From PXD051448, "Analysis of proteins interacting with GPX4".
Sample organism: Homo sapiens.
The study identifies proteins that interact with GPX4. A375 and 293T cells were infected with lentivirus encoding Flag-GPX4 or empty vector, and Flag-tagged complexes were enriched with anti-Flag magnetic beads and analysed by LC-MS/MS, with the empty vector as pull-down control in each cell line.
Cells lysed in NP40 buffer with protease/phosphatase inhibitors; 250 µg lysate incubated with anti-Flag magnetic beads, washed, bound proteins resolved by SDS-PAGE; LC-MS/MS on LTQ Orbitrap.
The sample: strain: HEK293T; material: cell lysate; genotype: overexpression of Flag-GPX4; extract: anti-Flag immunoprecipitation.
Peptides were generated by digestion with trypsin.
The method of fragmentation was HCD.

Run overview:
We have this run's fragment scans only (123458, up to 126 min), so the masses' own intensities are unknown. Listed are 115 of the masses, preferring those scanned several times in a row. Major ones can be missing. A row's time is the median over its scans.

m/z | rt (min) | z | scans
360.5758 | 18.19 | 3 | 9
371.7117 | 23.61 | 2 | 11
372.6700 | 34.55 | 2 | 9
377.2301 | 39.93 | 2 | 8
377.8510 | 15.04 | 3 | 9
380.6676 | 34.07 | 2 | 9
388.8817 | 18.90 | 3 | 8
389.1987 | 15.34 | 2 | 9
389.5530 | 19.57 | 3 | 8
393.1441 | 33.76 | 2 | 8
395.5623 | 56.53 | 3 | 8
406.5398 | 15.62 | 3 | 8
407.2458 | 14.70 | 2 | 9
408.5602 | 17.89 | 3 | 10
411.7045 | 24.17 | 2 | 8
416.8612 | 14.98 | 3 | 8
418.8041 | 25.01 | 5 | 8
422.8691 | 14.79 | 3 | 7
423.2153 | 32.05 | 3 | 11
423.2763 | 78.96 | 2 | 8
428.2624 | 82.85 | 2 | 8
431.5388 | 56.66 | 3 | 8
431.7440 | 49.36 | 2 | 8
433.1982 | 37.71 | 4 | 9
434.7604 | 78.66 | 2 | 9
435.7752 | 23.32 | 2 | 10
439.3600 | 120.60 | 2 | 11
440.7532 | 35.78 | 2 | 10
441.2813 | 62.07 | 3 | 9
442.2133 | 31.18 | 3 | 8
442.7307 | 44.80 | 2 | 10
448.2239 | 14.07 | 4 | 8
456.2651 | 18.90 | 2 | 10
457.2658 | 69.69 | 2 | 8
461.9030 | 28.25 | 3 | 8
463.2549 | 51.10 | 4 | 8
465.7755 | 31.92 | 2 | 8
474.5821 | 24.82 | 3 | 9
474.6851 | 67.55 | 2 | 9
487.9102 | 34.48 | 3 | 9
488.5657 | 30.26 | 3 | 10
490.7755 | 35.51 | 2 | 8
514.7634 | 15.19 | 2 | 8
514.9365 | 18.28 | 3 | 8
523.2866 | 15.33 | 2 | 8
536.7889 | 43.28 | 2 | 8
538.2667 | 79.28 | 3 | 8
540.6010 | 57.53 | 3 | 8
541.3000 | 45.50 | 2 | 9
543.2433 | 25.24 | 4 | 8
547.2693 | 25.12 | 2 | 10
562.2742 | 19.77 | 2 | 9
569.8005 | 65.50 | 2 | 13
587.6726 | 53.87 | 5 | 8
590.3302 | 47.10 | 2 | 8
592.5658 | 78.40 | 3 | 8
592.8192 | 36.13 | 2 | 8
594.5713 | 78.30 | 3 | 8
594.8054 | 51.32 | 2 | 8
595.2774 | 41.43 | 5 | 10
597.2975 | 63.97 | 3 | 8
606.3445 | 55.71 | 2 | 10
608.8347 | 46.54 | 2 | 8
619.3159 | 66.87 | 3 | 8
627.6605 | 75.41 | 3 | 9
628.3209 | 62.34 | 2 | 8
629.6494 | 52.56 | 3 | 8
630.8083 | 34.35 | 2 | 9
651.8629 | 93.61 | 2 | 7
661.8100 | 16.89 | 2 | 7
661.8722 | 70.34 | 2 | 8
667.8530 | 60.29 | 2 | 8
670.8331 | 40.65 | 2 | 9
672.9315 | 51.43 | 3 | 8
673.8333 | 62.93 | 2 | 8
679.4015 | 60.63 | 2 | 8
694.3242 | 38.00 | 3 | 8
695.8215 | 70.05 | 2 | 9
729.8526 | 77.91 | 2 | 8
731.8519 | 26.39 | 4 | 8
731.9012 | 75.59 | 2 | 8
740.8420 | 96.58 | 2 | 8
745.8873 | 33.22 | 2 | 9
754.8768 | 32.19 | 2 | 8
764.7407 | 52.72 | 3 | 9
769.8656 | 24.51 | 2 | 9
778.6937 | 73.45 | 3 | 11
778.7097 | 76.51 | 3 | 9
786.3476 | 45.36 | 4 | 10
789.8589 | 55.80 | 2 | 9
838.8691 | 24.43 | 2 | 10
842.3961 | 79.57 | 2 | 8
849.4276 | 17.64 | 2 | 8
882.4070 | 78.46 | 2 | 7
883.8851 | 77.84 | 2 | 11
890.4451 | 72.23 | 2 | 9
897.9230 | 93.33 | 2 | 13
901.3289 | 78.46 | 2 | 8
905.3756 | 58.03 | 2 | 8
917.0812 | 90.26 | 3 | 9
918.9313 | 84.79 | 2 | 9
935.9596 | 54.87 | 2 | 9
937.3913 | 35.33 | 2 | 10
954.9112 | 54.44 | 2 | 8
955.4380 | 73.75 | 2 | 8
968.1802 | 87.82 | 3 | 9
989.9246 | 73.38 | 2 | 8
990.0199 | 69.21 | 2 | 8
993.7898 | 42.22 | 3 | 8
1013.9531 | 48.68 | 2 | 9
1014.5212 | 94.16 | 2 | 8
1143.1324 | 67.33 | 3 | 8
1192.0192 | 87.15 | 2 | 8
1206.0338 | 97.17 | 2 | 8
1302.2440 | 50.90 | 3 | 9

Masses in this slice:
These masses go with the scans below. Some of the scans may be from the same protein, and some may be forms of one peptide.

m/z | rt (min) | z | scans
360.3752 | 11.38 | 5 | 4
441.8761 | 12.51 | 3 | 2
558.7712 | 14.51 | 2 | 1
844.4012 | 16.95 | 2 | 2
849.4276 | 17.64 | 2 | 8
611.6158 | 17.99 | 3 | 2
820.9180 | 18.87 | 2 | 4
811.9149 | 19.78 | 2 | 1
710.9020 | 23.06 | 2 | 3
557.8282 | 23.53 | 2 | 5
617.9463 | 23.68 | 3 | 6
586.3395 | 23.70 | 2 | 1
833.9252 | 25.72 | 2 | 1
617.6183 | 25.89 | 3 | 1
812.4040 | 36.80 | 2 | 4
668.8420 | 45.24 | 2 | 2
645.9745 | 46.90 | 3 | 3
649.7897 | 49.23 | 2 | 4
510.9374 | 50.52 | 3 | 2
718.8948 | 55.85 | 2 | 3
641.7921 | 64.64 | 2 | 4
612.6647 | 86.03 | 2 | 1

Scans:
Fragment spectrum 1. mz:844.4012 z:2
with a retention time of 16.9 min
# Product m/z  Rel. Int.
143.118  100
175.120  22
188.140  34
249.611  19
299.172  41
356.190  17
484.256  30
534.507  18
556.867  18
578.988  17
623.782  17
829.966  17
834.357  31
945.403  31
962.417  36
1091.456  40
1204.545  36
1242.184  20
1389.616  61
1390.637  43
Best hit: [Carbamidomethyl]-LQGQLEQGDDTAAER
Confidence in the match: 65%
Source protein: ATP-binding cassette sub-family F member 1 (ABCF1, Q8NE71), if the peptide is right
Ions assigned: y1 (175.120); y8 (834.357); y9 (962.417); y10 (1091.456); y11 (1204.545); y13 (1389.616); b2 (299.172); b3 (356.190); b4 (484.256); y9-17 (945.403); a1 (143.118)

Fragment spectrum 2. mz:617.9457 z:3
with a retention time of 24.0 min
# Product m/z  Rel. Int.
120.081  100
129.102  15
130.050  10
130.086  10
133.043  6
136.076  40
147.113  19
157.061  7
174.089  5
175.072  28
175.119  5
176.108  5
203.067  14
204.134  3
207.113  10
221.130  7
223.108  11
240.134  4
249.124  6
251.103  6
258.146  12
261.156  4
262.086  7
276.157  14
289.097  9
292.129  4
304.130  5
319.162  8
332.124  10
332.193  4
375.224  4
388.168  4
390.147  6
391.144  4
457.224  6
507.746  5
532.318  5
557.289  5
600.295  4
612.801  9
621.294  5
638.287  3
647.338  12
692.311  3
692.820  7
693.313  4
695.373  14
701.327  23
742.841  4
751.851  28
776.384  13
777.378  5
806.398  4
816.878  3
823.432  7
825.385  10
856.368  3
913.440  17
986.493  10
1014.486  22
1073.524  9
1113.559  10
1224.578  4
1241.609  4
Best hit: N[Deamidated]SFTC[Carbamidomethyl]QVTHEGNTVEK
Confidence in the match: 98%
Ions assigned: y1 (147.113); y2 (276.157); y3 (375.224); y6 (647.338); y7 (776.384); y8 (913.440); y8^2+ (457.224); y9 (1014.486); y9^2+ (507.746); y10 (1113.559); y11 (1241.609); y12^2+ (701.327); y13^2+ (751.851); y14^2+ (825.385); b2 (203.067); y1-18 (129.102); y1-17 (130.086); y2-18 (258.146); y11-17 (1224.578); y11-17^2+ (612.801); y12-17^2+ (692.820); y13-18^2+ (742.841); y14-17^2+ (816.878); b3-18 (332.124); a2 (175.072); internal FT-28 (221.130); internal FT (249.124); internal TC[Carbamidomethyl] (262.086); internal C[Carbamidomethyl]Q (289.097); internal C[Carbamidomethyl]QV (388.168); internal TC[Carbamidomethyl]Q (390.147); immonium F (120.081); immonium C(cam) (133.043)

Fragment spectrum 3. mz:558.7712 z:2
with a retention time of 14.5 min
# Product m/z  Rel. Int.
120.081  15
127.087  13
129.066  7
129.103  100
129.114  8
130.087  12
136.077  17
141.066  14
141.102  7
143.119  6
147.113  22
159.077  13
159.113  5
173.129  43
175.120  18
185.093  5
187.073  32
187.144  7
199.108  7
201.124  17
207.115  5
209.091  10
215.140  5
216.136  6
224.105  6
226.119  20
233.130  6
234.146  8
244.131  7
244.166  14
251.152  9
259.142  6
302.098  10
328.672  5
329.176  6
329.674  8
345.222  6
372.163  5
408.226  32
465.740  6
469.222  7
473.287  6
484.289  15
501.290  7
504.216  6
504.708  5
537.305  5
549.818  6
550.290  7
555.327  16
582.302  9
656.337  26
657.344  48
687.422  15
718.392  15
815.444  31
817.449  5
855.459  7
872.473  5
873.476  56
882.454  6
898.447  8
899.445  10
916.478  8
Best hit: ADDPYAHLSK
Confidence in the match: 99%
Source protein: ATP-binding cassette sub-family F member 1 (ABCF1, Q8NE71)
Ions assigned: y1 (147.113); y2 (234.146); y4 (484.289); y5 (555.327); y6 (718.392); y7 (815.444); y7^2+ (408.226); y8^2+ (465.740); b2 (187.073); b3 (302.098); y1-18 (129.103); y1-17 (130.087); y2-18 (216.136); a2 (159.077); internal PYAH (469.222); internal PYAHL (582.302); immonium Y (136.077)

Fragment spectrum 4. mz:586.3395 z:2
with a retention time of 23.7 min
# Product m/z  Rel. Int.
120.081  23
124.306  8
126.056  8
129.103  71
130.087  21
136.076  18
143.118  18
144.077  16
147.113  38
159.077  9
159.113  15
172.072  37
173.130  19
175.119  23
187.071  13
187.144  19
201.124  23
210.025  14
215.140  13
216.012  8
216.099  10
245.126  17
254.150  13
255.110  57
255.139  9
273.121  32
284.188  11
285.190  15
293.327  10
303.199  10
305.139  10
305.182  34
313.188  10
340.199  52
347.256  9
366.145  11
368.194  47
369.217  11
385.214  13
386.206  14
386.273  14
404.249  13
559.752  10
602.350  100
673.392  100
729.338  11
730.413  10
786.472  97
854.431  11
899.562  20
Best hit: [Carbamidomethyl]-GGTILAPTVSAK
Confidence in the match: 70%
Source protein: Probable ATP-dependent RNA helicase DDX46 (DDX46, Q7L014), if the peptide is right
Ions assigned: y1 (147.113); y3 (305.182); y4 (404.249); y6 (602.350); y7 (673.392); y8 (786.472); y9 (899.562); b2 (172.072); b3 (273.121); b4 (386.206); y1-18 (129.103); y1-17 (130.087); y2-17 (201.124); b3-18 (255.110); b4-18 (368.194); a2 (144.077); a3 (245.126); internal GT (159.077); internal TI-28 (187.144); internal TI (215.140); internal APTV (369.217)

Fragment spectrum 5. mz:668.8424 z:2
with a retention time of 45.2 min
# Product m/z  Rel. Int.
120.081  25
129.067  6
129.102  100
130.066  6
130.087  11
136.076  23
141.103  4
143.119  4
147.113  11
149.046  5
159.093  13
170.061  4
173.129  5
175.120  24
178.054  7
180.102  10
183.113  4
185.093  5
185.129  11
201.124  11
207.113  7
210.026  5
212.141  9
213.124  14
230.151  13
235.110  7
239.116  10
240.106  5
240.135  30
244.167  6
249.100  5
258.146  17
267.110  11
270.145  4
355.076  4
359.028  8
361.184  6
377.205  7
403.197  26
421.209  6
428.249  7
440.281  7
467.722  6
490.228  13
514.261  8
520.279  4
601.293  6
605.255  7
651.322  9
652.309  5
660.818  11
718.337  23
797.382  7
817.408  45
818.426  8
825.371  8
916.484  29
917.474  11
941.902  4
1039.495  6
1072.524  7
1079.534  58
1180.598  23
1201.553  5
Best hit: [Carbamidomethyl]-VTYVVLDEADR
Confidence in the match: 85%
Source protein: Probable ATP-dependent RNA helicase DDX46 (DDX46, Q7L014)
Ions assigned: y1 (175.120); y3 (361.184); y4 (490.228); y5 (605.255); y6 (718.337); y7 (817.408); y8 (916.484); y9 (1079.534); y10 (1180.598); b2 (258.146); b3 (421.209); b4 (520.279); b2-18 (240.135); b3-18 (403.197); a1 (129.102); a2 (230.151); immonium Y (136.076)

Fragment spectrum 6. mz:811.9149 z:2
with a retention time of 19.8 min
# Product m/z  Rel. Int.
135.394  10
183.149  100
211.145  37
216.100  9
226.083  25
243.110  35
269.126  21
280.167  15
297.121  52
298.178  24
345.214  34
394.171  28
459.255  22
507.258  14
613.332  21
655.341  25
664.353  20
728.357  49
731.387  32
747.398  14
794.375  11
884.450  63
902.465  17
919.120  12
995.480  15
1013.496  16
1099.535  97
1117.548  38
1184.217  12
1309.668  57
Best hit: unidentified

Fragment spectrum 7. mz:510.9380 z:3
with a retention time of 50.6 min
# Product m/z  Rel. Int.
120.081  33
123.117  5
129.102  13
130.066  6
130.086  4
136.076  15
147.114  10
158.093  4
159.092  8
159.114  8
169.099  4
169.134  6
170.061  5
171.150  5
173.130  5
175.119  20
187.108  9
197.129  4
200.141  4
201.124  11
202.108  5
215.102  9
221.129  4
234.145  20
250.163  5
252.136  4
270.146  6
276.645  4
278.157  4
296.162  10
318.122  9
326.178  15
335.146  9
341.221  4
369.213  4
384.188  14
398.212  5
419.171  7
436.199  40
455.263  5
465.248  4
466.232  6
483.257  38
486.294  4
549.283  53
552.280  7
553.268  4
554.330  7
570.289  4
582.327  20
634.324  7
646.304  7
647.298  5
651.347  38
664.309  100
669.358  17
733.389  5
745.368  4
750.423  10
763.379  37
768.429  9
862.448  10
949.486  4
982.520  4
Best hit: VPTANVSVVDLTC[Carbamidomethyl]R
Confidence in the match: 98%
Source protein: Glyceraldehyde-3-phosphate dehydrogenase (GAPDH, P04406)
Ions assigned: y1 (175.119); y2 (335.146); y3 (436.199); y4 (549.283); y5 (664.309); y6 (763.379); y7 (862.448); y8 (949.486); b2 (197.129); b4 (369.213); b5 (483.257); b6 (582.327); b7 (669.358); b8 (768.429); b10 (982.520); y1-17 (158.093); y2-17 (318.122); y3-17 (419.171); y5-18 (646.304); y6-18 (745.368); b5-18 (465.248); b5-17 (466.232); b7-18 (651.347); b8-18 (750.423); a2 (169.134); a4 (341.221); a5 (455.263); a6 (554.330); internal VS-28 (159.114); internal VS-18 (169.099); internal VS (187.108); internal VD (215.102); internal PTA-18 (252.136); internal PTA (270.146); internal PTAN (384.188); internal PTANVS (570.289)

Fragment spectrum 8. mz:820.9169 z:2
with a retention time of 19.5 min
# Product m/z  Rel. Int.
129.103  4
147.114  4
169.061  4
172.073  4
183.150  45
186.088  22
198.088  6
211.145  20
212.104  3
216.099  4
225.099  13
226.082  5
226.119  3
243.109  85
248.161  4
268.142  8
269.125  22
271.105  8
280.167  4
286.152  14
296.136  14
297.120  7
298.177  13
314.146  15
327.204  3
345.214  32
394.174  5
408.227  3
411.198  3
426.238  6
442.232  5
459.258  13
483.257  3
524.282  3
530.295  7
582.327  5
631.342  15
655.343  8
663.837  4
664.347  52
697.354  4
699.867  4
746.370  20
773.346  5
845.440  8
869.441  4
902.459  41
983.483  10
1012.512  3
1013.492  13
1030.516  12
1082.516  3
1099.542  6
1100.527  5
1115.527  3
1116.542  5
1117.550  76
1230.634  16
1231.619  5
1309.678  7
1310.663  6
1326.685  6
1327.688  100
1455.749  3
Best hit: ANGAPISQGVDTANPTK
Confidence in the match: 98%
Ions assigned: y1 (147.114); y2 (248.161); y3 (345.214); y4 (459.258); y5 (530.295); y6 (631.342); y7 (746.370); y8 (845.440); y9 (902.459); y10 (1030.516); y11 (1117.550); y12 (1230.634); y13 (1327.688); y13^2+ (664.347); y14^2+ (699.867); y15 (1455.749); b2 (186.088); b3 (243.109); b4 (314.146); b5 (411.198); b6 (524.282); y1-18 (129.103); y3-18 (327.204); y4-17 (442.232); y10-18 (1012.512); y10-17 (1013.492); y11-18 (1099.542); y11-17 (1100.527); y13-18 (1309.678); y13-17 (1310.663); y13-18^2+ (655.343); b2-17 (169.061); b3-18 (225.099); b3-17 (226.082); b4-18 (296.136); b4-17 (297.120); b5-17 (394.174); a4 (286.152); internal NG (172.073); internal PI-28 (183.150); internal SQ-18 (198.088); internal PI (211.145); internal NP (212.104); internal SQ (216.099); internal GAP (226.119); internal PIS-18 (280.167); internal PIS (298.177); internal PISQ (426.238); internal PISQG (483.257); internal PISQGV (582.327)

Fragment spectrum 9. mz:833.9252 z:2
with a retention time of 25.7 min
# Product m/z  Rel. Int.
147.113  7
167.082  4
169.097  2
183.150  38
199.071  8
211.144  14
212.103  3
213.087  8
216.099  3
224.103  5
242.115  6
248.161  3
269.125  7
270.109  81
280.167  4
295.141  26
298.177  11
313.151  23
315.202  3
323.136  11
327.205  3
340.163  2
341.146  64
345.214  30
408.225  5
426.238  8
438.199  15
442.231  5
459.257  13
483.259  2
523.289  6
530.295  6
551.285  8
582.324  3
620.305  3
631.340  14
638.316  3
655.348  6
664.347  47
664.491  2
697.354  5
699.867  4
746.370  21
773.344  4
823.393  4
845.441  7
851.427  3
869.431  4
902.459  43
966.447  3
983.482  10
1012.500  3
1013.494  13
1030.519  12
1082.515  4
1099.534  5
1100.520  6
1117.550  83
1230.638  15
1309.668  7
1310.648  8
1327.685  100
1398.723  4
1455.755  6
Against scan 8, this peptide measures about 26.02 Da heavier. Shared peaks include scan 8's y9, y10, y11, y12, y13, y13^2+, y14^2+ and y15. Moved by the same mass: scan 8's b2 to 212.103, b3 to 269.125, b4 to 340.163.
Best hit: [Delta:H(2)C(2)]-ANGAPISQGVDTANPTK
Confidence in the match: 65%
Ions assigned: y1 (147.113); y2 (248.161); y3 (345.214); y4 (459.257); y5 (530.295); y6 (631.340); y7 (746.370); y8 (845.441); y9 (902.459); y10 (1030.519); y11 (1117.550); y12 (1230.638); y13 (1327.685); y13^2+ (664.347); y14 (1398.723); y14^2+ (699.867); y15 (1455.755); b2 (212.103); b3 (269.125); b4 (340.163); y3-18 (327.205); y4-17 (442.231); y10-18 (1012.500); y10-17 (1013.494); y11-18 (1099.534); y11-17 (1100.520); y13-18 (1309.668); y13-18^2+ (655.348); b4-17 (323.136); b7-17 (620.305); internal AP (169.097); internal PI-28 (183.150); internal PI (211.144); internal SQ (216.099); internal PIS-18 (280.167); internal NPT-18 (295.141); internal PIS (298.177); internal NPT (313.151); internal PISQ (426.238); internal PISQG (483.259); internal PISQGV (582.324)

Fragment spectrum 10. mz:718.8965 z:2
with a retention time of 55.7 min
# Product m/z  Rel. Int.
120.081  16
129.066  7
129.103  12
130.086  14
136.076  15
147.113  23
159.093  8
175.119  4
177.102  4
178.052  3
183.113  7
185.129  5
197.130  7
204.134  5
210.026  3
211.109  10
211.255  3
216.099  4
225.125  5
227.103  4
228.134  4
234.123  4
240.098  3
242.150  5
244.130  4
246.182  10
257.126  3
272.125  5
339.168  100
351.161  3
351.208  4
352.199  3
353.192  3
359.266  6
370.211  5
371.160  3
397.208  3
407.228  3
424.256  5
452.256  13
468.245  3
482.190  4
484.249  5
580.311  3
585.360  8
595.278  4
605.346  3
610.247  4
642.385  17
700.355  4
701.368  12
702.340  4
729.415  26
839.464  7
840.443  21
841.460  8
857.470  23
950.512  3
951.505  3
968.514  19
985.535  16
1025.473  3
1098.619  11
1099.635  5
Best hit: no peptide assigned

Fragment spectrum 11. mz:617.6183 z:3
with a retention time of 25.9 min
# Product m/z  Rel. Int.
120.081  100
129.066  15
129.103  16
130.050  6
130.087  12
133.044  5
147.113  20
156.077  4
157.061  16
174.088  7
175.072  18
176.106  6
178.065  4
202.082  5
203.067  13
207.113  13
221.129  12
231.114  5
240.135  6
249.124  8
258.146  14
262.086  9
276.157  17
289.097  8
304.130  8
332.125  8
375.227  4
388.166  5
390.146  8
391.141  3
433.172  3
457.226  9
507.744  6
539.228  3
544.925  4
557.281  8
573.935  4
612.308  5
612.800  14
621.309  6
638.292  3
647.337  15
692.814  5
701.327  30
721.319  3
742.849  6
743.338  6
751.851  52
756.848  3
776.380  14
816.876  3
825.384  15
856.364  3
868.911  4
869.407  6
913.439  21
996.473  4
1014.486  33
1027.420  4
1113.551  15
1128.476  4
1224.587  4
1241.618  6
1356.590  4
Against scan 2, the neutral mass is about 0.98 Da lighter. Shared peaks include that scan's y8^2+, y9, y9^2+, y10, y11, y12^2+, y13^2+ and y14^2+. Moved by the same mass: scan 2's b2 to 202.082.
Best hit: NSFTC[Carbamidomethyl]QVTHEGNTVEK
Confidence in the match: 99%
Ions assigned: y1 (147.113); y2 (276.157); y3 (375.227); y6 (647.337); y7 (776.380); y8 (913.439); y8^2+ (457.226); y9 (1014.486); y9^2+ (507.744); y10 (1113.551); y10^2+ (557.281); y11 (1241.618); y11^2+ (621.309); y12^2+ (701.327); y13^2+ (751.851); y14^2+ (825.384); b2 (202.082); y1-18 (129.103); y1-17 (130.087); y2-18 (258.146); y9-18 (996.473); y11-17 (1224.587); y11-18^2+ (612.308); y11-17^2+ (612.800); y12-17^2+ (692.814); y13-18^2+ (742.849); y13-17^2+ (743.338); y14-17^2+ (816.876); b3-17 (332.125); b4-17 (433.172); a2 (174.088); internal FT-28 (221.129); internal FT-18 (231.114); internal FT (249.124); internal TC[Carbamidomethyl] (262.086); internal C[Carbamidomethyl]Q (289.097); internal C[Carbamidomethyl]QV (388.166); internal TC[Carbamidomethyl]Q (390.146); immonium F (120.081); immonium C(cam) (133.044)

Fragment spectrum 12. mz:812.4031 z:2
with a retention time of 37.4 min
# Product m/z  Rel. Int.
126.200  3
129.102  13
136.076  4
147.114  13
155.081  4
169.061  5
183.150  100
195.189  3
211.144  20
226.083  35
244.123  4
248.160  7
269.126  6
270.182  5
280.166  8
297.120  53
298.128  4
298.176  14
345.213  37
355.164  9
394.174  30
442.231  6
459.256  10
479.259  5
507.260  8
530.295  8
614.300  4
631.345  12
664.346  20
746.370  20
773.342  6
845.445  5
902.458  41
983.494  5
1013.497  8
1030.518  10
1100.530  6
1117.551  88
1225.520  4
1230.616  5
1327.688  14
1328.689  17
Against scan 8, the neutral mass is about 17.03 Da lighter. The peaks in common include that scan's y6, y7, y8, y9, y10, y11, y13 and y13^2+. Shifted by that mass: that scan's b2 to 169.061, b3 to 226.083, b4 to 297.120, b5 to 394.174, b6 to 507.260.
Best hit: AN[Ammonia-loss]GAPISQGVDTANPTK
Confidence in the match: 75%
Ions assigned: y1 (147.114); y2 (248.160); y3 (345.213); y4 (459.256); y5 (530.295); y6 (631.345); y7 (746.370); y8 (845.445); y9 (902.458); y10 (1030.518); y11 (1117.551); y13 (1327.688); y13^2+ (664.346); b2 (169.061); b3 (226.083); b4 (297.120); b5 (394.174); b6 (507.260); y1-18 (129.102); y4-17 (442.231); y10-17 (1013.497); y11-17 (1100.530); a4 (269.126); a6 (479.259); internal PI-28 (183.150); internal PI (211.144); internal PIS-18 (280.166); internal PIS (298.176); y13 isotope (1328.689)

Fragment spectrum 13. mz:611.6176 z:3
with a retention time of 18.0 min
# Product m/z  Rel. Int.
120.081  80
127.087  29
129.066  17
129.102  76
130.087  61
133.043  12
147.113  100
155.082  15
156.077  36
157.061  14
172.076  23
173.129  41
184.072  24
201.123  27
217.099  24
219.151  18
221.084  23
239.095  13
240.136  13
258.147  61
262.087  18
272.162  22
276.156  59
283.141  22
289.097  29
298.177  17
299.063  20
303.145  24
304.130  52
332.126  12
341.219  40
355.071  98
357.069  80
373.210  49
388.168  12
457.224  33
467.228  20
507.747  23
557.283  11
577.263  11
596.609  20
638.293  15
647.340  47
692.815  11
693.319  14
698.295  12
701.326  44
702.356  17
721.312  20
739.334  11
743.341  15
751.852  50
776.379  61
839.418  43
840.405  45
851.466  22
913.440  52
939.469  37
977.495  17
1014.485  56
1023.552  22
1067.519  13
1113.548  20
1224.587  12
Against scan 11, this peptide measures about 18.00 Da lighter. Recurring here: scan 11's y8, y8^2+, y9, y9^2+, y10, y10^2+, y12^2+ and y13^2+.
Best hit: NS[Dehydrated]FTC[Carbamidomethyl]QVTHEGNTVEK
Confidence in the match: 85%
Ions assigned: y1 (147.113); y2 (276.156); y6 (647.340); y7 (776.379); y8 (913.440); y8^2+ (457.224); y9 (1014.485); y9^2+ (507.747); y10 (1113.548); y10^2+ (557.283); y12^2+ (701.326); y13^2+ (751.852); b2 (184.072); y1-18 (129.102); y1-17 (130.087); y2-18 (258.147); y11-17 (1224.587); y12-17^2+ (692.815); y13-17^2+ (743.341); a2 (156.077); a3 (303.145); internal VT-28 (173.129); internal VT (201.123); internal S[Dehydrated]F (217.099); internal TC[Carbamidomethyl] (262.087); internal C[Carbamidomethyl]Q (289.097); internal C[Carbamidomethyl]QV (388.168); internal VTHE (467.228); immonium F (120.081); immonium C(cam) (133.043); y12-17^2+ isotope (693.319)

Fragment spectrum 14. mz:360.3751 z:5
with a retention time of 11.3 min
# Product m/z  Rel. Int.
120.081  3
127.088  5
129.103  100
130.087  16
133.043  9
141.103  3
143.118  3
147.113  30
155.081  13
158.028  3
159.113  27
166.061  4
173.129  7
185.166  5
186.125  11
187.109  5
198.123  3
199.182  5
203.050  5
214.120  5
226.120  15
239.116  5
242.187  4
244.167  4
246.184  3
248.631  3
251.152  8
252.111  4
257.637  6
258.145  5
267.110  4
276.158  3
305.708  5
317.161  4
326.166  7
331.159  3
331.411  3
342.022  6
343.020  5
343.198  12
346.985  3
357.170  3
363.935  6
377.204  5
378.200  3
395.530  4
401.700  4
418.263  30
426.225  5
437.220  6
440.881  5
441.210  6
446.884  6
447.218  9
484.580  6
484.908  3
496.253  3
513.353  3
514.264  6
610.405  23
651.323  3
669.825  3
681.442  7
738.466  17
Best hit: C[Carbamidomethyl]SVLHEGLHNHHTEK
Confidence in the match: 99%
Ions assigned: y1 (147.113); y2 (276.158); y3 (377.204); y4 (514.264); y4^2+ (257.637); y5 (651.323); y5^2+ (326.166); y11^2+ (669.825); y11^3+ (446.884); y12^3+ (484.580); y1-18 (129.103); y1-17 (130.087); y2-18 (258.145); y4-18 (496.253); y4-18^2+ (248.631); y5-18^2+ (317.161); a1 (133.043); internal LHEG (437.220); y11^3+ isotope (447.218)

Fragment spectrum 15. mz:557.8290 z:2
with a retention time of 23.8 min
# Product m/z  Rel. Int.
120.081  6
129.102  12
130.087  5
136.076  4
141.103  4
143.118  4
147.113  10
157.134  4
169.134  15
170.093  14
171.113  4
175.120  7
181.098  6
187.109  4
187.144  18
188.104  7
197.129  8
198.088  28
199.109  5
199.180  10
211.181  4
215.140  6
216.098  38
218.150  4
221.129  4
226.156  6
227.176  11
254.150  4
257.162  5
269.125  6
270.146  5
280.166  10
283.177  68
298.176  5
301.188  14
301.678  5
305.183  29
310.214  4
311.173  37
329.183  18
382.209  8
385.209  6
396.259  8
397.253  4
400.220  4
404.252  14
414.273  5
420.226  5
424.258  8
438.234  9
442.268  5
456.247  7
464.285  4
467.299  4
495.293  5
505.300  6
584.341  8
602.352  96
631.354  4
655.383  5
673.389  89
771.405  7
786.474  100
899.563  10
Best hit: GGTILAPTVSAK
Confidence in the match: 99%
Source protein: Probable ATP-dependent RNA helicase DDX46 (DDX46, Q7L014)
Ions assigned: y1 (147.113); y2 (218.150); y3 (305.183); y4 (404.252); y5 (505.300); y6 (602.352); y6^2+ (301.678); y7 (673.389); y8 (786.474); y9 (899.563); b3 (216.098); b4 (329.183); b5 (442.268); y1-18 (129.102); y1-17 (130.087); y6-18 (584.341); y7-18 (655.383); b3-18 (198.088); b4-18 (311.173); b5-18 (424.258); b6-18 (495.293); a3 (188.104); a4 (301.188); a5 (414.273); internal PT-28 (171.113); internal PT-18 (181.098); internal VS (187.109); internal TI-28 (187.144); internal TI-18 (197.129); internal PT (199.109); internal IL-28 (199.180); internal TI (215.140); internal IL (227.176); internal APT (270.146); internal PTV-18 (280.166); internal PTV (298.176); internal PTVS (385.209); internal PTVSA (456.247)

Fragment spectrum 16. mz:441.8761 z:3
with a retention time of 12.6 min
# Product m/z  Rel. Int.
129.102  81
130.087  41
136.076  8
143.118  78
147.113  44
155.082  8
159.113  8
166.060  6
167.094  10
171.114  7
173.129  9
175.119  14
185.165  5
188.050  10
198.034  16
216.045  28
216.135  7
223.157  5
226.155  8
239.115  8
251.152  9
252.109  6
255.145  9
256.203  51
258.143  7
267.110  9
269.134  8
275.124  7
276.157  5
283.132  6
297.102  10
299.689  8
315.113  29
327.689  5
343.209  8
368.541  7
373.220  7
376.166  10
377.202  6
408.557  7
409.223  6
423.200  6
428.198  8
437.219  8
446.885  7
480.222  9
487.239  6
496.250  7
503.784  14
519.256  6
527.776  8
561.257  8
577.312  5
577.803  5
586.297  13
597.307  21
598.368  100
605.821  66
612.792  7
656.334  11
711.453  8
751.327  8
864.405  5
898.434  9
Best hit: unidentified

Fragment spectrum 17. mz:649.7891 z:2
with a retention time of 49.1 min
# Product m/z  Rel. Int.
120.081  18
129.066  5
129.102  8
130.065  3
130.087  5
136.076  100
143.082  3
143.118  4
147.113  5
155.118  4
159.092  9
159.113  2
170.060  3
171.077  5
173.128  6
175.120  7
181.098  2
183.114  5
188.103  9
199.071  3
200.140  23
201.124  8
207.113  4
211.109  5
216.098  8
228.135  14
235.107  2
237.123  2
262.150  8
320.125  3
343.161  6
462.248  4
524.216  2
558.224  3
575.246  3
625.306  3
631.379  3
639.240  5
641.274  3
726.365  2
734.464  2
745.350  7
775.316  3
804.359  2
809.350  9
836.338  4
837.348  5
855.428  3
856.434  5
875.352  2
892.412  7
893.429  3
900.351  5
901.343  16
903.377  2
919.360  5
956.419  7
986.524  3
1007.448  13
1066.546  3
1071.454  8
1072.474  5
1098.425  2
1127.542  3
Best hit: NLDFGIDM[Oxidation]DSR
Confidence in the match: 99%
Source protein: ATP-binding cassette sub-family F member 1 (ABCF1, Q8NE71)
Ions assigned: y1 (175.120); y2 (262.150); y4 (524.216); y5 (639.240); y5^2+ (320.125); y7 (809.350); y8 (956.419); y9 (1071.454); b2 (228.135); b3 (343.161); y5-64 (575.246); y7-64 (745.350); y9-64 (1007.448); b2-17 (211.109); a2 (200.140); precursor-17^2+ (641.274); immonium F (120.081)

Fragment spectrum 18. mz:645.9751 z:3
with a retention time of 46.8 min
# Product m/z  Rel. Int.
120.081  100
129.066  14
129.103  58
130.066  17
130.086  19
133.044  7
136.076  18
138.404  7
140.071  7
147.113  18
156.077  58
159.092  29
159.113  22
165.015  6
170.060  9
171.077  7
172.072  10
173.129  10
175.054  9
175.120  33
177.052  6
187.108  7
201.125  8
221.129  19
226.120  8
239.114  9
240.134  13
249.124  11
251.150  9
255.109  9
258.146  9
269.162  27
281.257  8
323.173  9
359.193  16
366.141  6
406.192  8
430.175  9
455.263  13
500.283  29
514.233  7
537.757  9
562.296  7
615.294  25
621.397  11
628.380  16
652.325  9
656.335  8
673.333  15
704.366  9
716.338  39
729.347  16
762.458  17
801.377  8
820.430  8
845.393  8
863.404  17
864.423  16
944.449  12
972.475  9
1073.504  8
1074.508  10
Best hit: KETWQQGNTFTC[Carbamidomethyl]SVLH
Confidence in the match: 99%
Ions assigned: y1 (156.077); y2 (269.162); y4 (455.263); y5 (615.294); y6 (716.338); y7 (863.404); b2 (258.146); b3 (359.193); b5 (673.333); b9 (1073.504); y2-18 (251.150); y7-18 (845.393); b2-18 (240.134); immonium F (120.081); immonium C(cam) (133.044); immonium W (159.092); b9 isotope (1074.508)

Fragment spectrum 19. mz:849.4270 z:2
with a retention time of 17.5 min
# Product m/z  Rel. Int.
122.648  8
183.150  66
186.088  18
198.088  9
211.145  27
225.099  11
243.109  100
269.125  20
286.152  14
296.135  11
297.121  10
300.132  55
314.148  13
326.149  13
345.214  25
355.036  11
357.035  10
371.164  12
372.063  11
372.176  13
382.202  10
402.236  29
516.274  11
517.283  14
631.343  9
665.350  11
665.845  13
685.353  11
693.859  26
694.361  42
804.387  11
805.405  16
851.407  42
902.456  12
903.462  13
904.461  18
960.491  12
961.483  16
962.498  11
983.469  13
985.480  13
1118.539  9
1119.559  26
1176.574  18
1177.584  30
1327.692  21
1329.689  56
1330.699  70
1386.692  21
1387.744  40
Best hit: [Carbamidomethyl]-ANGAPISQGVDTANPTK
Confidence in the match: 30%
Ions assigned: y3 (345.214); y6 (631.343); y9 (902.456); y13 (1327.692); b2 (243.109); b3 (300.132); b4 (371.164); b2-18 (225.099); y9 isotope (903.462)

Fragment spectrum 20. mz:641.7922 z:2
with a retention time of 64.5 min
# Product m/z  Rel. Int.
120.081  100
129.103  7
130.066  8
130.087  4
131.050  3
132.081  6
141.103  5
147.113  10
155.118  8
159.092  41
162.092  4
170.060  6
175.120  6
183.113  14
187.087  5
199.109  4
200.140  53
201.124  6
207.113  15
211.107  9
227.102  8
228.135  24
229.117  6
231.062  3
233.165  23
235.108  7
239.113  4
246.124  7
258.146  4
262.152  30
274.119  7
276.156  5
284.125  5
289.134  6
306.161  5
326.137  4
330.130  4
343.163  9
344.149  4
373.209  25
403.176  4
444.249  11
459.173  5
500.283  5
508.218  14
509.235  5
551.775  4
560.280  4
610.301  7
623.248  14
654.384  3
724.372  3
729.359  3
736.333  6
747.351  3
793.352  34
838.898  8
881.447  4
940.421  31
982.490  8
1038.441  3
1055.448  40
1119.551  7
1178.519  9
Against scan 17, this peptide measures about 15.99 Da lighter. The peaks in common include that scan's b2, b3, y1 and y2. Moved by the same mass: scan 17's y4 to 508.218, y5 to 623.248, y7 to 793.352, y8 to 940.421, y9 to 1055.448.
Best hit: NLDFGIDMDSR
Confidence in the match: 99%
Source protein: ATP-binding cassette sub-family F member 1 (ABCF1, Q8NE71)
Ions assigned: y1 (175.120); y2 (262.152); y4 (508.218); y5 (623.248); y6 (736.333); y7 (793.352); y8 (940.421); y9 (1055.448); b2 (228.135); b3 (343.163); b2-17 (211.107); b3-17 (326.137); a2 (200.140); internal LD-28 (201.124); internal LD (229.117); immonium F (120.081)

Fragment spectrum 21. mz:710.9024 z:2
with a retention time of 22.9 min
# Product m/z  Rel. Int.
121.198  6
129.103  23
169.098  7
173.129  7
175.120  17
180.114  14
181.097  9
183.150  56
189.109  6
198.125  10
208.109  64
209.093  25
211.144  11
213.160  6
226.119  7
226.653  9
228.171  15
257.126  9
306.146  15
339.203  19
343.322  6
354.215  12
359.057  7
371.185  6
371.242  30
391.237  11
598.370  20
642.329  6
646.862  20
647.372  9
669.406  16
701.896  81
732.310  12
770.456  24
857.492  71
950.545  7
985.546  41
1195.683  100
Best hit: QPPIQSTAGAVPVR
Confidence in the match: 99%
Source protein: Microfibrillar-associated protein 1 (MFAP1, P55081)
Ions assigned: y1 (175.120); y3 (371.242); y6 (598.370); y7 (669.406); y8 (770.456); y9 (857.492); y10 (985.546); y12 (1195.683); b2 (226.119); y3-17 (354.215); b2-18 (208.109); b2-17 (209.093); b3-17 (306.146); a2 (198.125); precursor-18^2+ (701.896); internal PI-28 (183.150); internal PI (211.144); internal PIQ (339.203)

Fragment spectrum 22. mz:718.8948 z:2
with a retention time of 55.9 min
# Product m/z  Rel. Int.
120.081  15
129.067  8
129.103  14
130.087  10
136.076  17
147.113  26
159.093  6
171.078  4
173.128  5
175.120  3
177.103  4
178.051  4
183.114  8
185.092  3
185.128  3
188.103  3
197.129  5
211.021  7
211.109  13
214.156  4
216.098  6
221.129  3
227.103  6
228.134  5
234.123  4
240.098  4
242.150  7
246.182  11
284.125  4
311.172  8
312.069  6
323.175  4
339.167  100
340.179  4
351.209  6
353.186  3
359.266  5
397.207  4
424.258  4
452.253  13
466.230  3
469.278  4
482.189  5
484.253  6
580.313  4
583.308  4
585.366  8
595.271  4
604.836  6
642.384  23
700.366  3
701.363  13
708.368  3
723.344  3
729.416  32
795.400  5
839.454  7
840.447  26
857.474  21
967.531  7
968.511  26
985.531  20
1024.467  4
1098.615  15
Best hit: no reliable match

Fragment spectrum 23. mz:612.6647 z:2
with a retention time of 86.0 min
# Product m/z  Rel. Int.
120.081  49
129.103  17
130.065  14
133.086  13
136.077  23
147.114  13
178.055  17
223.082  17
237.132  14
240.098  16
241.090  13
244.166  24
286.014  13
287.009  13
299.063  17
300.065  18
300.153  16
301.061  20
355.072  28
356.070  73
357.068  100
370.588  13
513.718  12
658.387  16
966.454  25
Best hit: no reliable match

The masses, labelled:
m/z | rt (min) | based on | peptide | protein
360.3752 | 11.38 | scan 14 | C[Carbamidomethyl]SVLHEGLHNHHTEK | -
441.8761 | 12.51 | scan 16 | unassigned | -
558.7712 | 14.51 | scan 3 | ADDPYAHLSK | ABCF1
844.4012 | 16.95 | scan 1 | [Carbamidomethyl]-LQGQLEQGDDTAAER (uncertain) | ABCF1, if the peptide is right
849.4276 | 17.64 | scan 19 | [Carbamidomethyl]-ANGAPISQGVDTANPTK (only a guess) | -
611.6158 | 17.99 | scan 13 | NS[Dehydrated]FTC[Carbamidomethyl]QVTHEGNTVEK | -
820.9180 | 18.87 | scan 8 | ANGAPISQGVDTANPTK | -
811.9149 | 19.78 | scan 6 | unassigned | -
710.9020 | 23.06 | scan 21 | QPPIQSTAGAVPVR | MFAP1
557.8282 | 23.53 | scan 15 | GGTILAPTVSAK | DDX46
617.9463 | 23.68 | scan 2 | N[Deamidated]SFTC[Carbamidomethyl]QVTHEGNTVEK | -
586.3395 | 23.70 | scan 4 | [Carbamidomethyl]-GGTILAPTVSAK (uncertain) | DDX46, if the peptide is right
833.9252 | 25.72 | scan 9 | [Delta:H(2)C(2)]-ANGAPISQGVDTANPTK (uncertain) | -
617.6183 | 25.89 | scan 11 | NSFTC[Carbamidomethyl]QVTHEGNTVEK | -
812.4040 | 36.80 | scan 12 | AN[Ammonia-loss]GAPISQGVDTANPTK (uncertain) | -
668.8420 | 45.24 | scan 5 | [Carbamidomethyl]-VTYVVLDEADR | DDX46
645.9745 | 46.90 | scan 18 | KETWQQGNTFTC[Carbamidomethyl]SVLH | -
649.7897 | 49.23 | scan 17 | NLDFGIDM[Oxidation]DSR | ABCF1
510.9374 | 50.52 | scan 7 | VPTANVSVVDLTC[Carbamidomethyl]R | GAPDH
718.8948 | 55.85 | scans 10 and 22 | unassigned | -
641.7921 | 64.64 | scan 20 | NLDFGIDMDSR | ABCF1
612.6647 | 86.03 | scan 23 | unassigned | -

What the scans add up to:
- Scans 3, 17 and 20: 2 peptides of ATP-binding cassette sub-family F member 1 (ABCF1, Q8NE71). These scans cover residues 246-255 and 643-653 of its 845 residues. Scan 1 may belong here too.
- Scans 5 and 15: 2 peptides of Probable ATP-dependent RNA helicase DDX46 (DDX46, Q7L014). These scans cover residues 523-533 and 883-894 of its 1031 residues. Scan 4 may belong here too.